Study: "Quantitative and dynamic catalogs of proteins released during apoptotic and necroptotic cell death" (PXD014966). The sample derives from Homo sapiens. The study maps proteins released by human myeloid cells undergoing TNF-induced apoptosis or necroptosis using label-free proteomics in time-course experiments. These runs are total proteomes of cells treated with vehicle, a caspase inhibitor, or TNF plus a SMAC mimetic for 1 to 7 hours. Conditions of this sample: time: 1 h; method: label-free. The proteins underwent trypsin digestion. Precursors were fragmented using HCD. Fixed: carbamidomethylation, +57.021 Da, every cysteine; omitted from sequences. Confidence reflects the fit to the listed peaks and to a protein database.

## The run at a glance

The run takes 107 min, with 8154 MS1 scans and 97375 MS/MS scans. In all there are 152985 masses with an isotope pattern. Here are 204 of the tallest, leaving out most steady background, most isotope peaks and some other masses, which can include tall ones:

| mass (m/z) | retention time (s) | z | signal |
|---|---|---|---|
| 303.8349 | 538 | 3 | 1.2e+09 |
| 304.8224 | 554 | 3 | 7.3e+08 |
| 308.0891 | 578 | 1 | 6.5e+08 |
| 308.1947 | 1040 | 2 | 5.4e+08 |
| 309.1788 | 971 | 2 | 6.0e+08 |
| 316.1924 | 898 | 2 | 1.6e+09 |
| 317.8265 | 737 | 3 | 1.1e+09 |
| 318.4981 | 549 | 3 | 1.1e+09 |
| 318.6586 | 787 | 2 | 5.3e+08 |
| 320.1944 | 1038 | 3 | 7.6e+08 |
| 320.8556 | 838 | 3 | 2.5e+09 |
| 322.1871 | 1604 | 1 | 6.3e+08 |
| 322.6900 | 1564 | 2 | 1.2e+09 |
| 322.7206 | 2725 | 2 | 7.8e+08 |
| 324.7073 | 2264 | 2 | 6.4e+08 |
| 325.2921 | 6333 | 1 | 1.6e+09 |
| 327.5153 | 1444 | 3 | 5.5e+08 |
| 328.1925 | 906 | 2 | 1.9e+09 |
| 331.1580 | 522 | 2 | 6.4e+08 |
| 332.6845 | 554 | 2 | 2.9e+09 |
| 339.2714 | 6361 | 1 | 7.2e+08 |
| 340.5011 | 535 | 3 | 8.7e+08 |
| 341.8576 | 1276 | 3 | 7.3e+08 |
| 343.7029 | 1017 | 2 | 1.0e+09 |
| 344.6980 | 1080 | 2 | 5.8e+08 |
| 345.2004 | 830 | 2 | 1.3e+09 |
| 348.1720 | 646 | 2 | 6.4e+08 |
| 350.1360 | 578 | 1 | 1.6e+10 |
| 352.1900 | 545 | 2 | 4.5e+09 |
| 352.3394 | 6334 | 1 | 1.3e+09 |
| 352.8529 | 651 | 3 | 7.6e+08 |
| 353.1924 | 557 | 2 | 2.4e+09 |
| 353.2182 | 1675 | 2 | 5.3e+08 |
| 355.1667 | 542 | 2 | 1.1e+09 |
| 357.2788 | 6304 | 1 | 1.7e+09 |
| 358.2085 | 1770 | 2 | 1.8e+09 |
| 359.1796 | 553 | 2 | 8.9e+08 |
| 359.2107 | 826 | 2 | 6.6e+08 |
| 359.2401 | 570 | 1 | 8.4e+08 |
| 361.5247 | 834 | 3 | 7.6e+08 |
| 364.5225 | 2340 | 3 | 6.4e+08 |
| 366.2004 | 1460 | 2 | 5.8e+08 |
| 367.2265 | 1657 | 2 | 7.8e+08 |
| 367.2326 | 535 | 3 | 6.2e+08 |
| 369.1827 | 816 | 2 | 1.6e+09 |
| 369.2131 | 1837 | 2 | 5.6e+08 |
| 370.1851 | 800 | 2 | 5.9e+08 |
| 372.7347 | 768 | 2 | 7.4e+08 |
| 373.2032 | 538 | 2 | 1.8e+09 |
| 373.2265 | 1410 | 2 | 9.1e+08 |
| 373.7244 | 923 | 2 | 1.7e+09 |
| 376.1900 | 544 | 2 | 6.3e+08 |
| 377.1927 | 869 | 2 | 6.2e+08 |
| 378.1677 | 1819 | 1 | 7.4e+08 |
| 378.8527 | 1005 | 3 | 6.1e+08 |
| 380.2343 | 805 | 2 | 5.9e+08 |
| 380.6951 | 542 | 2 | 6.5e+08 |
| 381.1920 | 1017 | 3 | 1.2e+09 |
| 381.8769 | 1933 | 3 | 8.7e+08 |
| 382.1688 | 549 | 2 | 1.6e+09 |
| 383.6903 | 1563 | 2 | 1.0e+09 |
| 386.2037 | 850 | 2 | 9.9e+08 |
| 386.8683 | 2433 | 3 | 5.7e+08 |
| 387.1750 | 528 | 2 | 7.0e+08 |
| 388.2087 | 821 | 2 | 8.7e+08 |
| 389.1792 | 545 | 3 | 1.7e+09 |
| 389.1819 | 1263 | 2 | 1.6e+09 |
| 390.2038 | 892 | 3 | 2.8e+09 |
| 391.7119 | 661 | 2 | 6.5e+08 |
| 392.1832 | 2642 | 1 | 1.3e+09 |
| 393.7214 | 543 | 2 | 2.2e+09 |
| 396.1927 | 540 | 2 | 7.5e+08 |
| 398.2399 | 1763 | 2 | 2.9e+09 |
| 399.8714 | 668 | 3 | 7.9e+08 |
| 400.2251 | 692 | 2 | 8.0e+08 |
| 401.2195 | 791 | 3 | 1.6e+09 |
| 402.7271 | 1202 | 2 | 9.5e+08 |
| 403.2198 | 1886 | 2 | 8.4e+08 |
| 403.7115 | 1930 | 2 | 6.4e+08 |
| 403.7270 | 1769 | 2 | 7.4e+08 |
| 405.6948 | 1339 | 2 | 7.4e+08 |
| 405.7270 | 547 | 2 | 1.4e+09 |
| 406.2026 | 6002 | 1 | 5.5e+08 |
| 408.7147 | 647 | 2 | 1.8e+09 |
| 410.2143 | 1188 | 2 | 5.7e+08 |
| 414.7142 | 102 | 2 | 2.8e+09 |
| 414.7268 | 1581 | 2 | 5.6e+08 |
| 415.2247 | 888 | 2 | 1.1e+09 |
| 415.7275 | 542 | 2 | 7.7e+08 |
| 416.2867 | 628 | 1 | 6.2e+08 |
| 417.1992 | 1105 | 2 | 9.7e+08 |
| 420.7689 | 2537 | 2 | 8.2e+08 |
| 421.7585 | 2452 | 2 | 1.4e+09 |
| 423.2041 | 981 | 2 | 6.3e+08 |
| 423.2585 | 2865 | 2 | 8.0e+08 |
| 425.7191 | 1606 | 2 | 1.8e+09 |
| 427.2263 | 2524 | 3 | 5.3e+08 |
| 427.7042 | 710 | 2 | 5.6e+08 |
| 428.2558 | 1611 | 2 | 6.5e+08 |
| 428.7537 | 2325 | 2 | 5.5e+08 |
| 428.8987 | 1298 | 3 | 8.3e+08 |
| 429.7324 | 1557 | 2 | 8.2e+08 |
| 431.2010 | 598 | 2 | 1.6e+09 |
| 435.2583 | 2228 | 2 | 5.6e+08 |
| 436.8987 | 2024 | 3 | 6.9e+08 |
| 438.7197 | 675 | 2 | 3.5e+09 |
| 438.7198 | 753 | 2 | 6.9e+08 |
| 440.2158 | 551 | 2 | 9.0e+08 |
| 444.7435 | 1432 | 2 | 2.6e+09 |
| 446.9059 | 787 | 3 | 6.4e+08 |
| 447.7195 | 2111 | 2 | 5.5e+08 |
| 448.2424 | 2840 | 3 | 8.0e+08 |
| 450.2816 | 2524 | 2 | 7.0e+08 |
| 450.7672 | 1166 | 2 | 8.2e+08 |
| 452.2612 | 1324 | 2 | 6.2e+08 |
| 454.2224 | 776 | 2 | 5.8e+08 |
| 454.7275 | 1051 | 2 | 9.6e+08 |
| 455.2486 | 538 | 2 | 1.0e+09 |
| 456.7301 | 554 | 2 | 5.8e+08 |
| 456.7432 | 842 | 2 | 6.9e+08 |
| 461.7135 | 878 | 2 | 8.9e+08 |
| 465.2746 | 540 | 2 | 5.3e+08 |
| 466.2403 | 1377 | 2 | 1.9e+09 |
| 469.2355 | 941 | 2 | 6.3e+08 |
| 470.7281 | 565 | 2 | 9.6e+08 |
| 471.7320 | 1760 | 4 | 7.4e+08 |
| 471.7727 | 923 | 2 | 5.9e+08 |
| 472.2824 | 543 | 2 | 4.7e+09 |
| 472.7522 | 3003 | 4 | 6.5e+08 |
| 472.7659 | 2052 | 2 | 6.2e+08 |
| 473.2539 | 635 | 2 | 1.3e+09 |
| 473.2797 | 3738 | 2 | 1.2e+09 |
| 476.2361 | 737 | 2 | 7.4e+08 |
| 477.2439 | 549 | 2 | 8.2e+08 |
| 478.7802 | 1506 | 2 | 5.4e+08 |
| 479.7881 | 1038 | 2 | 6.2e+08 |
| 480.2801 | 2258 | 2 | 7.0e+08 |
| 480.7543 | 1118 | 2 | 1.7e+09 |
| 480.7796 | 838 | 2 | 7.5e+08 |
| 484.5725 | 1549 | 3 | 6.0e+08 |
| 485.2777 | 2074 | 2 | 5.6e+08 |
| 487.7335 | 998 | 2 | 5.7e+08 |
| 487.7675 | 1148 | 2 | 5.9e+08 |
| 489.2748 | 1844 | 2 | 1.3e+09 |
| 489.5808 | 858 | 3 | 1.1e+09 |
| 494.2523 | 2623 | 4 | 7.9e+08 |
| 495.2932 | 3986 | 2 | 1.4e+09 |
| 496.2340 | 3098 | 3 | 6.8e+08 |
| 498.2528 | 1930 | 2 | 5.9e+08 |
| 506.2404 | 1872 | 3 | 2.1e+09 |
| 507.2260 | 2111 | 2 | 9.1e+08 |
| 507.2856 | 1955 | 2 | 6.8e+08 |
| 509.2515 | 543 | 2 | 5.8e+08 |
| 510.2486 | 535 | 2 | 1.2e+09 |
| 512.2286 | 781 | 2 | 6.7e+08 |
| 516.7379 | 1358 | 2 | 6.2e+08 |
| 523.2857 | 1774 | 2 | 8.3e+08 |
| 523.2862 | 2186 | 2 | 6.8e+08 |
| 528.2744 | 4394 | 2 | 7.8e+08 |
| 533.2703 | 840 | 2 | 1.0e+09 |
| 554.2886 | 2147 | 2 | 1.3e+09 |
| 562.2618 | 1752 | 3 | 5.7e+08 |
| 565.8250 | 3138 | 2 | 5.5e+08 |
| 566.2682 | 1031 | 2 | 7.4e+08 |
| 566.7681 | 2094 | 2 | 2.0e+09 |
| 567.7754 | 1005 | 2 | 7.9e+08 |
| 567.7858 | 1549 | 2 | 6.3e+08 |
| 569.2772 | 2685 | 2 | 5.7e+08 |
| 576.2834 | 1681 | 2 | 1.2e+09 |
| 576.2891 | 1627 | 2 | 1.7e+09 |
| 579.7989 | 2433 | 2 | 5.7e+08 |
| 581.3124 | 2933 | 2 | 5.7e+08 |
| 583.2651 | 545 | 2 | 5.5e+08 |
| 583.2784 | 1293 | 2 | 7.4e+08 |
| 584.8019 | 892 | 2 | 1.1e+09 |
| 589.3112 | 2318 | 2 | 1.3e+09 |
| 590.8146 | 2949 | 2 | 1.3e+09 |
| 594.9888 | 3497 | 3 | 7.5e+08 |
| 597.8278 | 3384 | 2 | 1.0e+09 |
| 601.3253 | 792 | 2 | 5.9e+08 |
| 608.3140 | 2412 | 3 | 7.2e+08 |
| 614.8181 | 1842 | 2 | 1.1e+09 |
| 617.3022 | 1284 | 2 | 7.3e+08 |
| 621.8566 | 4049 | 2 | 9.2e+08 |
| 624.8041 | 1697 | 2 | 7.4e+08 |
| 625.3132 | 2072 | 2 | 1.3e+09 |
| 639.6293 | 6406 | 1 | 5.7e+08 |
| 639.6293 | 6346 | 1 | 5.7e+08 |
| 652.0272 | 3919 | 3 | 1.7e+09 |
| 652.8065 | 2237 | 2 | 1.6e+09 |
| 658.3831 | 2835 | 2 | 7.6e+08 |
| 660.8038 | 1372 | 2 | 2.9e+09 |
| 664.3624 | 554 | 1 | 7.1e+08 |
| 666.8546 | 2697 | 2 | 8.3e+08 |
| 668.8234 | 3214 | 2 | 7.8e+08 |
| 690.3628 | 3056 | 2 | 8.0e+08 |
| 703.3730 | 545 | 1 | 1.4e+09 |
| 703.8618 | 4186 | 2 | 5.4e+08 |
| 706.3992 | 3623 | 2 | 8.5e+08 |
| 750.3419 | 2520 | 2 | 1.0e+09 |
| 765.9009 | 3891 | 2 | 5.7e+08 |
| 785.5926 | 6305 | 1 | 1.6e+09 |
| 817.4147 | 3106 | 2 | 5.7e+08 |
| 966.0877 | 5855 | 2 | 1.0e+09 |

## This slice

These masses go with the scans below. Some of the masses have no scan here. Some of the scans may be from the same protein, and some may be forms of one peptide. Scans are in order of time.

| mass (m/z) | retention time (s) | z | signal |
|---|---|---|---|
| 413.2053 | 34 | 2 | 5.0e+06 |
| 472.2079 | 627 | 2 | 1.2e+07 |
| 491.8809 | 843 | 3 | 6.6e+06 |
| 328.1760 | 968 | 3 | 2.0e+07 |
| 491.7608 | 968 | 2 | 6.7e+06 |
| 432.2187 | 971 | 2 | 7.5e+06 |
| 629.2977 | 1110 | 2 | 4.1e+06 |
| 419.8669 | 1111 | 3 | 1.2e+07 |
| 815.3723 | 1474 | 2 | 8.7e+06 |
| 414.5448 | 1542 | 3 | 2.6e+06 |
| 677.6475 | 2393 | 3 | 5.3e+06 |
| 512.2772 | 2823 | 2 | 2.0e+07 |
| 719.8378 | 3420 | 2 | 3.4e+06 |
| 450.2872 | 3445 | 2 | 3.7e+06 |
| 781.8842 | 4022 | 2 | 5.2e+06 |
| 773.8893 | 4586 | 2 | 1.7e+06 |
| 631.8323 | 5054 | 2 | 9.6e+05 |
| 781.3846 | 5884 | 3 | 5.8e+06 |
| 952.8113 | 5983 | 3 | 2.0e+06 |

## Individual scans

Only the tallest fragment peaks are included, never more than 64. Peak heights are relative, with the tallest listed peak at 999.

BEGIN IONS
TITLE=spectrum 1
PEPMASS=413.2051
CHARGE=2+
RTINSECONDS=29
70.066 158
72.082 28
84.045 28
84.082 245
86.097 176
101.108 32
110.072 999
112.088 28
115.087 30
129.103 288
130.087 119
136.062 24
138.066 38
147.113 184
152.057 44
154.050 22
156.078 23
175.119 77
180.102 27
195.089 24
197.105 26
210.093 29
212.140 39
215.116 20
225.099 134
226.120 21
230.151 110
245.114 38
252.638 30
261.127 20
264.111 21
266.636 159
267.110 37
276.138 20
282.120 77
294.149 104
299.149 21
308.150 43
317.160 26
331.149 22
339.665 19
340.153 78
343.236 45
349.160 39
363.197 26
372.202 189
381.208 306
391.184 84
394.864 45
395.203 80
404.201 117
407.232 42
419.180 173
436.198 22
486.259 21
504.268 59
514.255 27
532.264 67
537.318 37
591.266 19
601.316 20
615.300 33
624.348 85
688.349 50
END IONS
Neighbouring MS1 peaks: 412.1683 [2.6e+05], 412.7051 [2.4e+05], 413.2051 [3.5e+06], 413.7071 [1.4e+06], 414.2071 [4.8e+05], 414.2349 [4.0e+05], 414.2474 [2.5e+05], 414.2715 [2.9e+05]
Suggested sequence: HSGHLM[Oxidation]K (confidence 0.99)
Matched peaks: {"imm K-NH3": 84.082, "imm L/I": 86.097, "imm K": 101.108, "imm H": 110.072, "y1-H2O": 129.103, "y1-NH3": 130.087, "y1": 147.113, "internal GH": 195.089, "a2": 197.105, "b4 2+": 210.093, "b2": 225.099, "y2-CH4SO": 230.151, "internal LM[Oxidation]": 261.127, "b3-H2O": 264.111, "b5 2+": 266.636, "y2-H2O": 276.138, "b3": 282.120, "y2": 294.149, "b6-H2O 2+": 331.149, "b6 2+": 340.153, "y3-CH4SO": 343.236, "precursor-CH4SO 2+": 381.208, "a4": 391.184, "internal SGHL": 395.203, "precursor-H2O 2+": 404.201, "y3": 407.232, "b4": 419.180, "a5": 504.268, "b5-H2O": 514.255, "b5": 532.264, "y5-CH4SO": 537.318, "y5": 601.316, "b6-CH4SO": 615.300, "y6-CH4SO": 624.348, "y6": 688.349}

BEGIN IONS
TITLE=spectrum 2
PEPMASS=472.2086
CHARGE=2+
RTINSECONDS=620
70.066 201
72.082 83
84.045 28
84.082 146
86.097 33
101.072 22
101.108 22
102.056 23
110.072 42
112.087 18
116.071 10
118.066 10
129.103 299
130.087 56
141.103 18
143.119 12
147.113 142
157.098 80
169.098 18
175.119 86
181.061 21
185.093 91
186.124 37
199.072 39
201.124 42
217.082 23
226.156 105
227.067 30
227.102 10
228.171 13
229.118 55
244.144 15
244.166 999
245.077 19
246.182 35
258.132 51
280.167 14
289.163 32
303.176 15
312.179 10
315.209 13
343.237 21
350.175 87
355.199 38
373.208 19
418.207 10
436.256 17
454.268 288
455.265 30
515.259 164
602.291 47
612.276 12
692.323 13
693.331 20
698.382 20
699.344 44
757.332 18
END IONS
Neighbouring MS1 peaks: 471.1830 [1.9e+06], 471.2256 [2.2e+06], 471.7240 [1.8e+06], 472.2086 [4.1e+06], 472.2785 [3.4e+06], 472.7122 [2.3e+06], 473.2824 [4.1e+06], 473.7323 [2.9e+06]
Suggested sequence: EDPSPENR (confidence 0.99)
Matched peaks: {"imm P": 70.066, "imm E-H2O": 84.045, "a1": 102.056, "imm R-NH3": 112.087, "y1": 175.119, "a2": 217.082, "b2-H2O": 227.067, "b2": 245.077, "y4 2+": 258.132, "y2": 289.163, "y6 2+": 350.175, "y3": 418.207, "y4": 515.259, "y5": 602.291, "y6": 699.344}

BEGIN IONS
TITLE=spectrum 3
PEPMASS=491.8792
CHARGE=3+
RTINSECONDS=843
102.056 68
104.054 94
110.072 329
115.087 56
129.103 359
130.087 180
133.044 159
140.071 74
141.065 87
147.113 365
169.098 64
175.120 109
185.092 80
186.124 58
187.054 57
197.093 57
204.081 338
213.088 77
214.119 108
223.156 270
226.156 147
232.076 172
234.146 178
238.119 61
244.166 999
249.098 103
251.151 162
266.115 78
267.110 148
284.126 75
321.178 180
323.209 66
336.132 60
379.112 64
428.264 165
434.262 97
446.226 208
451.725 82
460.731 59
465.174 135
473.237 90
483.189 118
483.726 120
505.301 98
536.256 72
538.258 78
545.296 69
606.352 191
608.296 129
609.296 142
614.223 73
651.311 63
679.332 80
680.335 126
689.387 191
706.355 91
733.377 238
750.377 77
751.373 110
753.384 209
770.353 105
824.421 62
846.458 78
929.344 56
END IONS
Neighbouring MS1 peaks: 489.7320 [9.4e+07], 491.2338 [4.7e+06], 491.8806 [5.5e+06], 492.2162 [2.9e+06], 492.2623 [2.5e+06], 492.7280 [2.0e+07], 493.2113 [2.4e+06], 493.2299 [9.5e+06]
Suggested sequence: EHSEMSNNVSDPK (confidence 0.99)
Matched peaks: {"a1": 102.056, "imm M": 104.054, "imm H": 110.072, "y1-H2O": 129.103, "y1-NH3": 130.087, "y1": 147.113, "y2-H2O": 226.156, "y2": 244.166, "b2-H2O": 249.098, "b2": 267.110, "b3-H2O": 336.132, "y4": 446.226, "b8 2+": 465.174, "b4": 483.189, "y5": 545.296, "b5": 614.223, "b8": 929.344}
Apparently also in the isolation window: CAM[Oxidation]TALSSK (2+, m/z 492.73): b2 232.076, y2 234.146, y3 321.178, b3 379.112, y4 434.262, y5 505.301, y6 606.352, y7 753.384, y8 824.421

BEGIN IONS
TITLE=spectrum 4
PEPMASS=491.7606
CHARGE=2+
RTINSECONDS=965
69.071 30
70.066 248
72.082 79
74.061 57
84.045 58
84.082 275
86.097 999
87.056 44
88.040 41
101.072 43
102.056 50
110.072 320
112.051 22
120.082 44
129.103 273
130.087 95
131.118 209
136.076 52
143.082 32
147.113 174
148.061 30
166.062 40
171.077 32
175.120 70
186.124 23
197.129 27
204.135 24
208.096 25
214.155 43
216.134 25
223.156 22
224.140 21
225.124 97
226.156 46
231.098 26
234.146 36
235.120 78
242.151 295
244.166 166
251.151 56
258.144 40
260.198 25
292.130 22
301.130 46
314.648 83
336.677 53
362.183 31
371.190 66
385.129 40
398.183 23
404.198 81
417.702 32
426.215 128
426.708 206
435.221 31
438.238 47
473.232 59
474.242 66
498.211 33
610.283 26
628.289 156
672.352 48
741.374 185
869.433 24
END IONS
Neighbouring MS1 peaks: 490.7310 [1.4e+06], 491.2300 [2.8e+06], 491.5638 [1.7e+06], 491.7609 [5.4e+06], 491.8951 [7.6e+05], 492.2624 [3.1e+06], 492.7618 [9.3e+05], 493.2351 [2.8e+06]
Suggested sequence: IQLHSCPK (confidence 0.99)
Matched peaks: {"imm P": 70.066, "imm Q-NH3": 84.045, "imm K-NH3": 84.082, "imm L/I": 86.097, "imm Q": 101.072, "imm H": 110.072, "y1-H2O": 129.103, "y1-NH3": 130.087, "y1": 147.113, "a2": 214.155, "internal LH-CO": 223.156, "b2-H2O": 224.140, "b2-NH3": 225.124, "y2-H2O": 226.156, "b2": 242.151, "y2": 244.166, "internal LH": 251.151, "y5 2+": 314.648, "y6-H2O 2+": 362.183, "y6 2+": 371.190, "internal HSC": 385.129, "y3": 404.198, "y7-H2O 2+": 426.215, "y7-NH3 2+": 426.708, "y7 2+": 435.221, "internal LHSC": 498.211, "y5-H2O": 610.283, "y5": 628.289, "y6": 741.374, "y7": 869.433}

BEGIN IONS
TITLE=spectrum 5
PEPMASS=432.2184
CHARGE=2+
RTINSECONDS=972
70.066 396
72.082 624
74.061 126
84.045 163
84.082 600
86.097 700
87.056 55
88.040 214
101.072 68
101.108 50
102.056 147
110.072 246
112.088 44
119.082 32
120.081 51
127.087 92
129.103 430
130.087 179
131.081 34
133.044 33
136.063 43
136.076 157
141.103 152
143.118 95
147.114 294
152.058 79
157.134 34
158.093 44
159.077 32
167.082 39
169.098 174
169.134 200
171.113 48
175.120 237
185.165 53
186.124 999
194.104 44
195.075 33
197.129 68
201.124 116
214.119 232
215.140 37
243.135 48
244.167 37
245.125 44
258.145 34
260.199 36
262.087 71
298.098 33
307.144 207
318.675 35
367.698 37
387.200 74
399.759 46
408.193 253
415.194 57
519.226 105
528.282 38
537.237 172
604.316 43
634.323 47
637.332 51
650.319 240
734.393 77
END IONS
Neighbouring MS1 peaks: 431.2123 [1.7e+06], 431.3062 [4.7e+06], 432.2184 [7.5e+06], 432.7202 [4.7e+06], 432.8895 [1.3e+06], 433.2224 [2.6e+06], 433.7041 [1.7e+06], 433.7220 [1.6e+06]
Suggested sequence: NVIETCK (confidence 0.99)
Matched peaks: {"imm V": 72.082, "imm T": 74.061, "imm E-H2O": 84.045, "imm K-NH3": 84.082, "imm L/I": 86.097, "a1": 87.056, "imm K": 101.108, "imm E": 102.056, "y1-H2O": 129.103, "y1-NH3": 130.087, "imm C(cam)": 133.044, "y1": 147.114, "a2": 186.124, "b2": 214.119, "internal IE-CO": 215.140, "internal IE": 243.135, "internal TC": 262.087, "y2": 307.144, "y3": 408.193, "y4-H2O": 519.226, "y4": 537.237, "y5": 650.319}

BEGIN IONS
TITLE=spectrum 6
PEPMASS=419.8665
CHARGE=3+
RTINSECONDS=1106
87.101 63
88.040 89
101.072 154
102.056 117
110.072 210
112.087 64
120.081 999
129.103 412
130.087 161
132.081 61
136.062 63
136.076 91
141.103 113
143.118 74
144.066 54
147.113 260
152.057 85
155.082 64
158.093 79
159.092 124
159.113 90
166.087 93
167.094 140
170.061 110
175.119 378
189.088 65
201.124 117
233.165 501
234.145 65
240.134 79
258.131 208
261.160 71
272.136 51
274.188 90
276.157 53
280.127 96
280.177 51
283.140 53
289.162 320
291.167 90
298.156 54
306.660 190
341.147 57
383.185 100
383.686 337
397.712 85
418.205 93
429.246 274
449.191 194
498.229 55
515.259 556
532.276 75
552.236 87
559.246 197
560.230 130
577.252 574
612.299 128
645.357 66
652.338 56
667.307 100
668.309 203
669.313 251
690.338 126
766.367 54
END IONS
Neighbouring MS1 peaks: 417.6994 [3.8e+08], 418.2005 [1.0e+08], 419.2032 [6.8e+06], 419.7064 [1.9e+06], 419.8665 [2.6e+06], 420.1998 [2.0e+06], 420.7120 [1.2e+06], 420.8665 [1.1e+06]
Against scan 2, the neutral mass is about 314.18 Da heavier. The peaks in common include that scan's y1, y2, y3, y4 and y4 2+. Moved by the same mass: that scan's b2 to 559.246 (b4 here).
Suggested sequence: WKEDPSPENR (confidence 0.98)
Matched peaks: {"imm D": 88.040, "imm E": 102.056, "imm R-NH3": 112.087, "b2 2+": 158.093, "imm W": 159.092, "y1": 175.119, "y4 2+": 258.131, "y2-NH3": 272.136, "b4 2+": 280.127, "y2": 289.162, "b2-NH3": 298.156, "internal PEN": 341.147, "y3": 418.205, "y4-NH3": 498.229, "y4": 515.259, "b4": 559.246}

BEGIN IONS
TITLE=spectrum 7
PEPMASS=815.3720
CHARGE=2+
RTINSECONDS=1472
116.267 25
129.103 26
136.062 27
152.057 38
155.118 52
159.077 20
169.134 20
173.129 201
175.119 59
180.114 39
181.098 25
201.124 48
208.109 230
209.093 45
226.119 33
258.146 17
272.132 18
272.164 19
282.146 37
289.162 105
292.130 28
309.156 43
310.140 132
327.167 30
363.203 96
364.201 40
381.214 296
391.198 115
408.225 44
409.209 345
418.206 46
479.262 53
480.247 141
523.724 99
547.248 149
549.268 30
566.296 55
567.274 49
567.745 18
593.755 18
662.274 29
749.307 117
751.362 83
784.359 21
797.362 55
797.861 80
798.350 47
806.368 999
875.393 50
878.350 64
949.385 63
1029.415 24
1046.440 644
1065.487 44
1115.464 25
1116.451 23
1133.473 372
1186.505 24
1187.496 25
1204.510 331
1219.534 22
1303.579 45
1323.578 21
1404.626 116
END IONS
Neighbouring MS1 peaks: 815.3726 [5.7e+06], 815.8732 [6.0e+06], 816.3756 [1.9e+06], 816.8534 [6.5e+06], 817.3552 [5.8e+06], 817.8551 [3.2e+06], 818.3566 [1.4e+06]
Suggested sequence: QPTVASPAESDEENR (confidence 0.99)
Matched peaks: {"internal AS": 159.077, "internal TV-CO": 173.129, "y1": 175.119, "internal TV": 201.124, "b2-H2O": 208.109, "b2-NH3": 209.093, "b2": 226.119, "internal VAS": 258.146, "y2-NH3": 272.132, "y2": 289.162, "b3-H2O": 309.156, "b3-NH3": 310.140, "b3": 327.167, "b4-H2O": 408.225, "b4-NH3": 409.209, "y3": 418.206, "b5-H2O": 479.262, "b5-NH3": 480.247, "y9 2+": 523.724, "y4": 547.248, "b6-H2O": 566.296, "b6-NH3": 567.274, "y11-H2O 2+": 593.755, "y5": 662.274, "y6": 749.307, "precursor-H2O 2+": 806.368, "y7": 878.350, "y8": 949.385, "y9-NH3": 1029.415, "y9": 1046.440, "b11-H2O": 1065.487, "y10-H2O": 1115.464, "y10-NH3": 1116.451, "y10": 1133.473, "y11-H2O": 1186.505, "y11": 1204.510, "y12": 1303.579, "b13-H2O": 1323.578, "y13": 1404.626}

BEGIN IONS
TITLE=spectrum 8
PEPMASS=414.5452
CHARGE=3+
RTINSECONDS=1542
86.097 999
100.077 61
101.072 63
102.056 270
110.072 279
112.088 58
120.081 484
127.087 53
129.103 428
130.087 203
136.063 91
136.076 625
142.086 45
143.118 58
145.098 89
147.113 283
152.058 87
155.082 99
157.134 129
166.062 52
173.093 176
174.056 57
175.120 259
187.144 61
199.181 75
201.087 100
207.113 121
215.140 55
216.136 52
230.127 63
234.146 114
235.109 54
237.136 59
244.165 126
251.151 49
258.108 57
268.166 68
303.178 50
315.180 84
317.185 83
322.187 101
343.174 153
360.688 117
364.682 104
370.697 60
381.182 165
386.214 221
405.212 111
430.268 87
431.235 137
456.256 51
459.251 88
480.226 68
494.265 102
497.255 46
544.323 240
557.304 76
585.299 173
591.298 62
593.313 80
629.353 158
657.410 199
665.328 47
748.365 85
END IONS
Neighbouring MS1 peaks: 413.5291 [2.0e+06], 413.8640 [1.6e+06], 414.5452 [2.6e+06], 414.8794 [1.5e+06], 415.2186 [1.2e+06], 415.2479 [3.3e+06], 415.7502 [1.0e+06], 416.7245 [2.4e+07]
Suggested sequence: ALRDEYIM[Oxidation]SK (confidence 0.99)
Matched peaks: {"imm L/I": 86.097, "imm E": 102.056, "imm R-NH3": 112.088, "y1-H2O": 129.103, "y1-NH3": 130.087, "imm Y": 136.076, "y1": 147.113, "a2": 157.134, "y2-H2O": 216.136, "y2": 234.146, "y3-CH4SO": 317.185, "y3": 381.182, "y4-CH4SO": 430.268, "b7 2+": 431.235, "b4": 456.256, "y4": 494.265, "a5": 557.304, "b5": 585.299, "b6": 748.365}

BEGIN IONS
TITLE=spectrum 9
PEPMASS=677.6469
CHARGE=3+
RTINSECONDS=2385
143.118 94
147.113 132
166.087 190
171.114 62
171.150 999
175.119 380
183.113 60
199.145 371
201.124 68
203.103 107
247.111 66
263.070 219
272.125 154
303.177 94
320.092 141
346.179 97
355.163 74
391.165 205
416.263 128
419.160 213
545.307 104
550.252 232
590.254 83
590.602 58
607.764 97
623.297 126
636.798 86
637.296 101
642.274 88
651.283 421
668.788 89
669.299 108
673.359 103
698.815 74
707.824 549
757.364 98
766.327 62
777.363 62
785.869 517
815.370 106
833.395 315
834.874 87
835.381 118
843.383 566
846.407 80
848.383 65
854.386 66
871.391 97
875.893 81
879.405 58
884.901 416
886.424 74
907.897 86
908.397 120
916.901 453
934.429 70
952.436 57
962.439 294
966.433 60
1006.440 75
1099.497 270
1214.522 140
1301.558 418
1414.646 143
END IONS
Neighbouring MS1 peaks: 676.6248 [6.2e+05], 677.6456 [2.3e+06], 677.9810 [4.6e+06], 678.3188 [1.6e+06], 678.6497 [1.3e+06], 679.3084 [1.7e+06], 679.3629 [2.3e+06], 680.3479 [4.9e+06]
Suggested sequence: VVM[Oxidation]DGVISDHECQELQR (confidence 0.99)
Matched peaks: {"a2": 171.150, "y1": 175.119, "internal IS-H2O": 183.113, "b2": 199.145, "internal IS": 201.124, "internal VM[Oxidation]": 247.111, "internal M[Oxidation]D": 263.070, "internal DGV": 272.125, "y2": 303.177, "internal M[Oxidation]DG": 320.092, "b3": 346.179, "y3": 416.263, "internal VM[Oxidation]DG": 419.160, "y4": 545.307, "y8 2+": 550.252, "y9 2+": 607.764, "y10-H2O 2+": 642.274, "y10 2+": 651.283, "y5": 673.359, "y11-H2O 2+": 698.815, "y11 2+": 707.824, "y12 2+": 757.364, "y13-NH3 2+": 777.363, "y13 2+": 785.869, "y6": 833.395, "y14-NH3 2+": 834.874, "y14-NH3 2+ isotope": 835.381, "y14 2+": 843.383, "y15-CH4SO 2+": 884.901, "y15-H2O 2+": 907.897, "y15-H2O 2+ isotope": 908.397, "y15 2+": 916.901, "y7": 962.439, "y16 2+": 966.433, "y8": 1099.497, "y9": 1214.522, "y10": 1301.558, "y11": 1414.646}

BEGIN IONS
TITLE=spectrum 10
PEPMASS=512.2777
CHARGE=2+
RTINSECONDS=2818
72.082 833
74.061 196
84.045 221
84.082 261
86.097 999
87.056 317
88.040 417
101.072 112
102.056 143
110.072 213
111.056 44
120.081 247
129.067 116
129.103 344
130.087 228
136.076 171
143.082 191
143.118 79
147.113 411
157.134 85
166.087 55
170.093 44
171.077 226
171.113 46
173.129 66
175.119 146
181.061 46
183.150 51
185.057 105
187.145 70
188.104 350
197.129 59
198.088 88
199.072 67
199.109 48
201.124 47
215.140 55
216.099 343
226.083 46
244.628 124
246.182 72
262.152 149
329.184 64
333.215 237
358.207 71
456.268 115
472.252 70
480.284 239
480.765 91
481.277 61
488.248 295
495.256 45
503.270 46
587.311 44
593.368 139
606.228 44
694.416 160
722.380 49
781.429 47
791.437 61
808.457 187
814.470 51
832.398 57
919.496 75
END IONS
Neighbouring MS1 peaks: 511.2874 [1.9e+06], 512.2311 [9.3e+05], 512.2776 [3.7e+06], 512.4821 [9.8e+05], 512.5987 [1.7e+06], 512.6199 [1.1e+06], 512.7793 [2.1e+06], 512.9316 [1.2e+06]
Suggested sequence: NTNTLFSVK (confidence 0.99)
Matched peaks: {"imm V": 72.082, "imm T": 74.061, "imm K-NH3": 84.082, "imm L/I": 86.097, "a1": 87.056, "imm F": 120.081, "y1-H2O": 129.103, "y1-NH3": 130.087, "y1": 147.113, "internal TL-CO": 187.145, "a2": 188.104, "internal TL-H2O": 197.129, "b2-H2O": 198.088, "b2-NH3": 199.072, "internal TL": 215.140, "b2": 216.099, "y2": 246.182, "internal NTL": 329.184, "y3": 333.215, "y4": 480.284, "precursor-H2O 2+": 503.270, "y5": 593.368, "y6": 694.416, "y7-NH3": 791.437, "y7": 808.457}

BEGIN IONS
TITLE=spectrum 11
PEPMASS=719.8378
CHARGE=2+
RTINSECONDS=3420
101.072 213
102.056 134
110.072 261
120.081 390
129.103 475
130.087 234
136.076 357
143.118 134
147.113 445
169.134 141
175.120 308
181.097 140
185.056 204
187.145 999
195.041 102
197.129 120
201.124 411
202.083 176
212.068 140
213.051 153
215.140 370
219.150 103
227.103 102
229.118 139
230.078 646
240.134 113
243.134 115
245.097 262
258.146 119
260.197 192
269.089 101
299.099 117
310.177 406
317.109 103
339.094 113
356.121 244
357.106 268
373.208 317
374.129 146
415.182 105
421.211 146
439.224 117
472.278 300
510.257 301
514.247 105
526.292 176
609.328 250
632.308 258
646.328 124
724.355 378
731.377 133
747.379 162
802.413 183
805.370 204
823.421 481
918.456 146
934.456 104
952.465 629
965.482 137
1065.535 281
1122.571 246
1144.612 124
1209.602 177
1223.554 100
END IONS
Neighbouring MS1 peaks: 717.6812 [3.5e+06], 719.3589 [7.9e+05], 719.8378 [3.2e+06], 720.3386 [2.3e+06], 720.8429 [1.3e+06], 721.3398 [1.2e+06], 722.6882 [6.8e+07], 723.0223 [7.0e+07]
Suggested sequence: DNSGLEVDVAEYK (confidence 0.99)
Matched peaks: {"imm E": 102.056, "y1-H2O": 129.103, "y1-NH3": 130.087, "imm Y": 136.076, "y1": 147.113, "internal EV-CO": 201.124, "a2": 202.083, "b2-H2O": 212.068, "b2-NH3": 213.051, "internal LE-CO": 215.140, "internal EV": 229.118, "b2": 230.078, "internal SGL-H2O": 240.134, "internal LE": 243.134, "internal SGL": 258.146, "b3-H2O": 299.099, "y2": 310.177, "b3": 317.109, "b4-H2O": 356.121, "b4-NH3": 357.106, "b4": 374.129, "internal DVAE": 415.182, "y3-H2O": 421.211, "y3": 439.224, "y4": 510.257, "y5": 609.328, "y6": 724.355, "y7": 823.421, "y8-H2O": 934.456, "y8": 952.465, "y10": 1122.571, "y11": 1209.602}

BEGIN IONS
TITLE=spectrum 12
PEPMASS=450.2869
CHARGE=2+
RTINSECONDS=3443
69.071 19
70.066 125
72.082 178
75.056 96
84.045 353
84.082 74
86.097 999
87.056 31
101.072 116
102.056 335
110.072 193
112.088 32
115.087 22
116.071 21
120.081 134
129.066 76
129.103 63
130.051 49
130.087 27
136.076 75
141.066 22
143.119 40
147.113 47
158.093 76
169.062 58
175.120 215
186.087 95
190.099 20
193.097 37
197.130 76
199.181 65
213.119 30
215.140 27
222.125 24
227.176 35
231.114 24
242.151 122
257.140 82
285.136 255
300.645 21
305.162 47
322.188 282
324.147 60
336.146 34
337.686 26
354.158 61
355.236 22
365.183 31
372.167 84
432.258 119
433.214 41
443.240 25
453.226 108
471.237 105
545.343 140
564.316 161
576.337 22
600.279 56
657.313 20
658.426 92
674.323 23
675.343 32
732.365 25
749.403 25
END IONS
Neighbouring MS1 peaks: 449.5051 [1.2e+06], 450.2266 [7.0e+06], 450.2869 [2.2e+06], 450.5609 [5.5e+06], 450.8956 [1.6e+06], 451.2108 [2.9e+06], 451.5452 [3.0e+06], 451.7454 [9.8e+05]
Suggested sequence: GAILLSVAR (confidence 0.98)
Matched peaks: {"imm V": 72.082, "imm L/I": 86.097, "a2": 101.072, "imm R-NH3": 112.088, "b2": 129.066, "y1-NH3": 158.093, "y1": 175.120, "b3": 242.151, "b4": 355.236, "y4": 432.258, "y5": 545.343, "y6": 658.426}
Apparently also in the isolation window: HFSVEGQLEFR (3+, m/z 450.23): b2 285.136, y2 322.188, b3 372.167, b4 471.237, y4 564.316, b5 600.279

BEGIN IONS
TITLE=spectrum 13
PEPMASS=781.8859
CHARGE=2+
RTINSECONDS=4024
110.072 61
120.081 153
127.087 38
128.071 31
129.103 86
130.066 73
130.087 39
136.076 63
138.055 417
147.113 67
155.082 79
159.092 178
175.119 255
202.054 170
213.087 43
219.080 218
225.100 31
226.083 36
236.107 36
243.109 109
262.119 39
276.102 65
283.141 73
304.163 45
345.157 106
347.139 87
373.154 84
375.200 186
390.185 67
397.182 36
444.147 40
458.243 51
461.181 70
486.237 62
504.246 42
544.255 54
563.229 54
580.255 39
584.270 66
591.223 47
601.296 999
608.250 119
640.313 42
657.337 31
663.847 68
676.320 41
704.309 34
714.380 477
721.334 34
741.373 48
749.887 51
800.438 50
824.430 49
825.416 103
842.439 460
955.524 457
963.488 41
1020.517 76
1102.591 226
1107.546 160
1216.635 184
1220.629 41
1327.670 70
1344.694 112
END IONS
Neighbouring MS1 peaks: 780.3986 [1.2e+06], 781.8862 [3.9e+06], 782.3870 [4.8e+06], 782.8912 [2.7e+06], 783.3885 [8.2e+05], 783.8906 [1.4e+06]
Suggested sequence: AM[Oxidation]QNFLQLPEAER (confidence 0.99)
Matched peaks: {"imm F": 120.081, "b2-CH4SO": 155.082, "y1": 175.119, "b2": 219.080, "internal QN": 243.109, "internal NF": 262.119, "internal M[Oxidation]Q": 276.102, "b3-CH4SO": 283.141, "y2": 304.163, "b3": 347.139, "y3": 375.200, "b4-CH4SO": 397.182, "b4": 461.181, "y4-H2O": 486.237, "y4": 504.246, "b5-CH4SO": 544.255, "a5": 580.255, "y5-NH3": 584.270, "b5-NH3": 591.223, "y5": 601.296, "b5": 608.250, "b6-CH4SO": 657.337, "y11-H2O 2+": 663.847, "b6-NH3": 704.309, "y6": 714.380, "b6": 721.334, "precursor-CH4SO 2+": 749.887, "y7-H2O": 824.430, "y7-NH3": 825.416, "y7": 842.439, "y8": 955.524, "y9": 1102.591, "y10": 1216.635, "y11-NH3": 1327.670, "y11": 1344.694}

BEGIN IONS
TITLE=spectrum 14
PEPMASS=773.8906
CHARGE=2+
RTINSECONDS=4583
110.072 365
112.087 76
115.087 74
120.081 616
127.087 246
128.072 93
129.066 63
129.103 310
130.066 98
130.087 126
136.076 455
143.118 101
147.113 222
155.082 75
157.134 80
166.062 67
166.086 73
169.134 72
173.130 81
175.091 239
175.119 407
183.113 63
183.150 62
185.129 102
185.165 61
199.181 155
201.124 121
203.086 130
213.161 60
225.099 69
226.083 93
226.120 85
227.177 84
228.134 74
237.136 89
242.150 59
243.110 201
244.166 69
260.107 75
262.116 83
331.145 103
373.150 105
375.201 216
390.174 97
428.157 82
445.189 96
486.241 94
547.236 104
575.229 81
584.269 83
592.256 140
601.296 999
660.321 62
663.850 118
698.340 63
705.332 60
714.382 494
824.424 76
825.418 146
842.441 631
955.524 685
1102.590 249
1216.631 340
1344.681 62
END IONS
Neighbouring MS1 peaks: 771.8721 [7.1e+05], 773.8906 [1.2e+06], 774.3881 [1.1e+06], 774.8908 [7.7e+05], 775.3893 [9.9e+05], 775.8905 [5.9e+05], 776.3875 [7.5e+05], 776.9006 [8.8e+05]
Against scan 13, the neutral mass is about 15.99 Da lighter. The peaks in common include that scan's y3, y5, y6, y7, y8, y9, y10 and y11. Shifted by that mass: scan 13's b2 to 203.086, b3 to 331.145, b4 to 445.189, b5 to 592.256, b6 to 705.332.
Suggested sequence: AMQNFLQLPEAER (confidence 0.99)
Matched peaks: {"imm R-NH3": 112.087, "imm F": 120.081, "a2": 175.091, "y1": 175.119, "b2": 203.086, "internal LQ": 242.150, "internal QN": 243.110, "internal MQ": 260.107, "b3": 331.145, "y3": 375.201, "b4-NH3": 428.157, "b4": 445.189, "b5-NH3": 575.229, "y5-NH3": 584.269, "b5": 592.256, "y5": 601.296, "y11-H2O 2+": 663.850, "b6": 705.332, "y6": 714.382, "y7-H2O": 824.424, "y7-NH3": 825.418, "y7": 842.441, "y8": 955.524, "y9": 1102.590, "y10": 1216.631, "y11": 1344.681}

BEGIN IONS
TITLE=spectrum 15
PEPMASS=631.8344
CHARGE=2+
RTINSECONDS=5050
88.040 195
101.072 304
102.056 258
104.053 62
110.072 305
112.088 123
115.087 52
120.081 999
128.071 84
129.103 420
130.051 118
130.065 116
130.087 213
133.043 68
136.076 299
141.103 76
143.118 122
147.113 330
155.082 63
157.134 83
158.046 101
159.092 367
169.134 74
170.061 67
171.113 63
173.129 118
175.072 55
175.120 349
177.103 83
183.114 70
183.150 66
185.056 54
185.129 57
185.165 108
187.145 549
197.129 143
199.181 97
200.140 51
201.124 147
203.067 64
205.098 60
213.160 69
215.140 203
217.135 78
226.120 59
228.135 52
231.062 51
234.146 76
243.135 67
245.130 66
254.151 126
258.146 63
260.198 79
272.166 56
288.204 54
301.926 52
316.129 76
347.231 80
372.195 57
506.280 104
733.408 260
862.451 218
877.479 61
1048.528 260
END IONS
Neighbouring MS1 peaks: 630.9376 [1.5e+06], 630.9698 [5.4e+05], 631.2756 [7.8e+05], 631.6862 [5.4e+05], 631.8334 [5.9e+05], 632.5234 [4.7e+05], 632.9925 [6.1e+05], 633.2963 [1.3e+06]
Suggested sequence: TLWENLSMIR (confidence 0.99)
Matched peaks: {"imm E": 102.056, "imm M": 104.053, "imm R-NH3": 112.088, "imm W": 159.092, "y1": 175.120, "a2": 187.145, "b2-H2O": 197.129, "b2": 215.140, "y2": 288.204, "y4": 506.280, "y6": 733.408, "y7": 862.451, "y8": 1048.528}

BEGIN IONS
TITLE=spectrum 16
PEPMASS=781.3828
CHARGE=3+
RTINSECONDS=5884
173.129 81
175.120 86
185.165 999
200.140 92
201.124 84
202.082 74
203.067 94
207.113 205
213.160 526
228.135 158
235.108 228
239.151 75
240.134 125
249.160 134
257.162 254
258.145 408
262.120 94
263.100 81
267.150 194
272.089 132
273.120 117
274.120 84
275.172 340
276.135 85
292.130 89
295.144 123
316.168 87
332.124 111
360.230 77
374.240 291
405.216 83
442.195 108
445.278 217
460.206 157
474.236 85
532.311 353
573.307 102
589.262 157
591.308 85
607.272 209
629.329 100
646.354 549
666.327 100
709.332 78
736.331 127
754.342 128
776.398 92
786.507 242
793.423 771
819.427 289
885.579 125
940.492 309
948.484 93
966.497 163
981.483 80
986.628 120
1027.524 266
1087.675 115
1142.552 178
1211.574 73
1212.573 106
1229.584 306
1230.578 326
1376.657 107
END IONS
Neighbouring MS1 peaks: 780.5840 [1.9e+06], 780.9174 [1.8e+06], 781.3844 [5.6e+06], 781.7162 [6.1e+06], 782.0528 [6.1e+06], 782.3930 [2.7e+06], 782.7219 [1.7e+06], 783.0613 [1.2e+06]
Suggested sequence: VIFSGSLDFFSDSFFNSAVQK (confidence 0.99)
Matched peaks: {"internal SL-CO": 173.129, "a2": 185.165, "internal VQ-CO": 200.140, "internal SL": 201.124, "internal NS": 202.082, "internal SD": 203.067, "internal FS-CO": 207.113, "b2": 213.160, "internal VQ": 228.135, "internal FS": 235.108, "y2-H2O": 257.162, "y2-NH3": 258.145, "internal FN": 262.120, "internal FF-CO": 267.150, "internal NSA": 273.120, "internal FSG-H2O": 274.120, "y2": 275.172, "internal FSG": 292.130, "internal FF": 295.144, "b3": 360.230, "y3": 374.240, "y4": 445.278, "y5": 532.311, "b6-H2O": 573.307, "y6-NH3": 629.329, "y6": 646.354, "y7-NH3": 776.398, "y7": 793.423, "b8": 819.427, "y8": 940.492, "b9-H2O": 948.484, "b9": 966.497, "y9": 1027.524, "y10": 1142.552, "y11-H2O": 1211.574, "y11-H2O isotope": 1212.573, "y11": 1229.584, "y11 isotope": 1230.578, "y12": 1376.657}
Apparently also in the isolation window: LYQFNPAFFQTTVTAQILLK (3+, m/z 781.76): b3 405.216, b5 666.327, y7 786.507, y8 885.579, b8 981.483, y9 986.628, y10 1087.675

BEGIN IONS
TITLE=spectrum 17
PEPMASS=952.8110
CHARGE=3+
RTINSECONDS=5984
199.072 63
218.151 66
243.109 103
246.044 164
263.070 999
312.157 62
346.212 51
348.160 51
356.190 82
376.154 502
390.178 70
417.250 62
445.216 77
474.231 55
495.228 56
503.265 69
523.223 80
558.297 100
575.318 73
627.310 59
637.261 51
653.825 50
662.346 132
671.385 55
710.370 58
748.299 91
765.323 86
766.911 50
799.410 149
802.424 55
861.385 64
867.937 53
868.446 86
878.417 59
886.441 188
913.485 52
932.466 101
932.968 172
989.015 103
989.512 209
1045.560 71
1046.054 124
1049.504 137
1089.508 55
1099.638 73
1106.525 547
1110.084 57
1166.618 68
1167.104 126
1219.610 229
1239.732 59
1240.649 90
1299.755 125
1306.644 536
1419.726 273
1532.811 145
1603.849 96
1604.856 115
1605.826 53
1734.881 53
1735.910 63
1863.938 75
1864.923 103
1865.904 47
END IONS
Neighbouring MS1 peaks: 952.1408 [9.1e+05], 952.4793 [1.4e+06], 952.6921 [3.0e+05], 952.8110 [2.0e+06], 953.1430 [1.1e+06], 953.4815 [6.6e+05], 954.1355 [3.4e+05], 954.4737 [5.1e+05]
Suggested sequence: DM[Oxidation]LFNQLIEMALLSLGYSHSSAAQAK as its M+2 isotope (confidence 0.99)
Matched peaks: {"b2-CH4SO": 199.072, "y2": 218.151, "internal NQ": 243.109, "b2": 263.070, "b3-CH4SO": 312.157, "y3": 346.212, "a3": 348.160, "b3": 376.154, "internal FNQ": 390.178, "y4": 417.250, "internal IEMA": 445.216, "a4": 495.228, "internal LFNQ": 503.265, "b4": 523.223, "y6-NH3": 558.297, "y6": 575.318, "b5": 637.261, "y13 2+": 653.825, "y7": 662.346, "y14 2+": 710.370, "b6-NH3": 748.299, "b6": 765.323, "y15 2+": 766.911, "y8": 799.410, "y16 2+": 802.424, "b7-NH3": 861.385, "y17 2+": 867.937, "y17 2+ isotope": 868.446, "b7": 878.417, "y9": 886.441, "y18 2+": 932.466, "y18 2+ isotope": 932.968, "y19 2+": 989.015, "y19 2+ isotope": 989.512, "y20 2+": 1045.560, "y20 2+ isotope": 1046.054, "y10": 1049.504, "y11-NH3": 1089.508, "y11": 1106.525, "y22 2+": 1166.618, "y12": 1219.610, "y13": 1306.644, "y14": 1419.726, "y15": 1532.811, "y16": 1603.849, "y16 isotope": 1604.856, "y17": 1734.881, "y18": 1863.938}

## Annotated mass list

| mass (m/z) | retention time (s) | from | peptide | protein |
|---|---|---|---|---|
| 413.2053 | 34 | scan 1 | HSGHLM[Oxidation]K | SATB1 |
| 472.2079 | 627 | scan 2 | EDPSPENR | SATB1 |
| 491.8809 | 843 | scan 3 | EHSEMSNNVSDPK | SATB1 |
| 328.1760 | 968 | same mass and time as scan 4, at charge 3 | IQLHSCPK | SATB1 |
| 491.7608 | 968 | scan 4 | IQLHSCPK | SATB1 |
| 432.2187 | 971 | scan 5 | NVIETCK | NSDHL |
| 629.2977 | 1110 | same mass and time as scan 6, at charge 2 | WKEDPSPENR | SATB1 |
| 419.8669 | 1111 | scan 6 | WKEDPSPENR | SATB1 |
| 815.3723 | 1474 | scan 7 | QPTVASPAESDEENR | SATB1 |
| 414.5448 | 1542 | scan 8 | ALRDEYIM[Oxidation]SK | CHEK2 |
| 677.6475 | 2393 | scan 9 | VVM[Oxidation]DGVISDHECQELQR | P3H1 |
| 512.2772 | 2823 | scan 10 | NTNTLFSVK | SATB1 |
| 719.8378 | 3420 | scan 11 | DNSGLEVDVAEYK | SATB1 |
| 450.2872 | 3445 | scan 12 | GAILLSVAR | ERCC2 |
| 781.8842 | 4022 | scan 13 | AM[Oxidation]QNFLQLPEAER | SATB1 |
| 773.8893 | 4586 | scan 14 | AMQNFLQLPEAER | SATB1 |
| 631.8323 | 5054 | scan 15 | TLWENLSMIR | SATB1 |
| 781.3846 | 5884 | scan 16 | VIFSGSLDFFSDSFFNSAVQK | DDOST |
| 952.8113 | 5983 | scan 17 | DM[Oxidation]LFNQLIEMALLSLGYSHSSAAQAK as its M+2 isotope | SATB1 |

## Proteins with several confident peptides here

- Scans 1, 2, 3, 4, 6, 7, 10, 11, 13, 14, 15 and 17: 11 peptides of DNA-binding protein SATB1 (SATB1, Q01826). These scans cover residues 12-24, 59-65, 104-129, 168-175, 428-440, 534-553, 628-642, 708-720 and 736-744 of its 763 residues.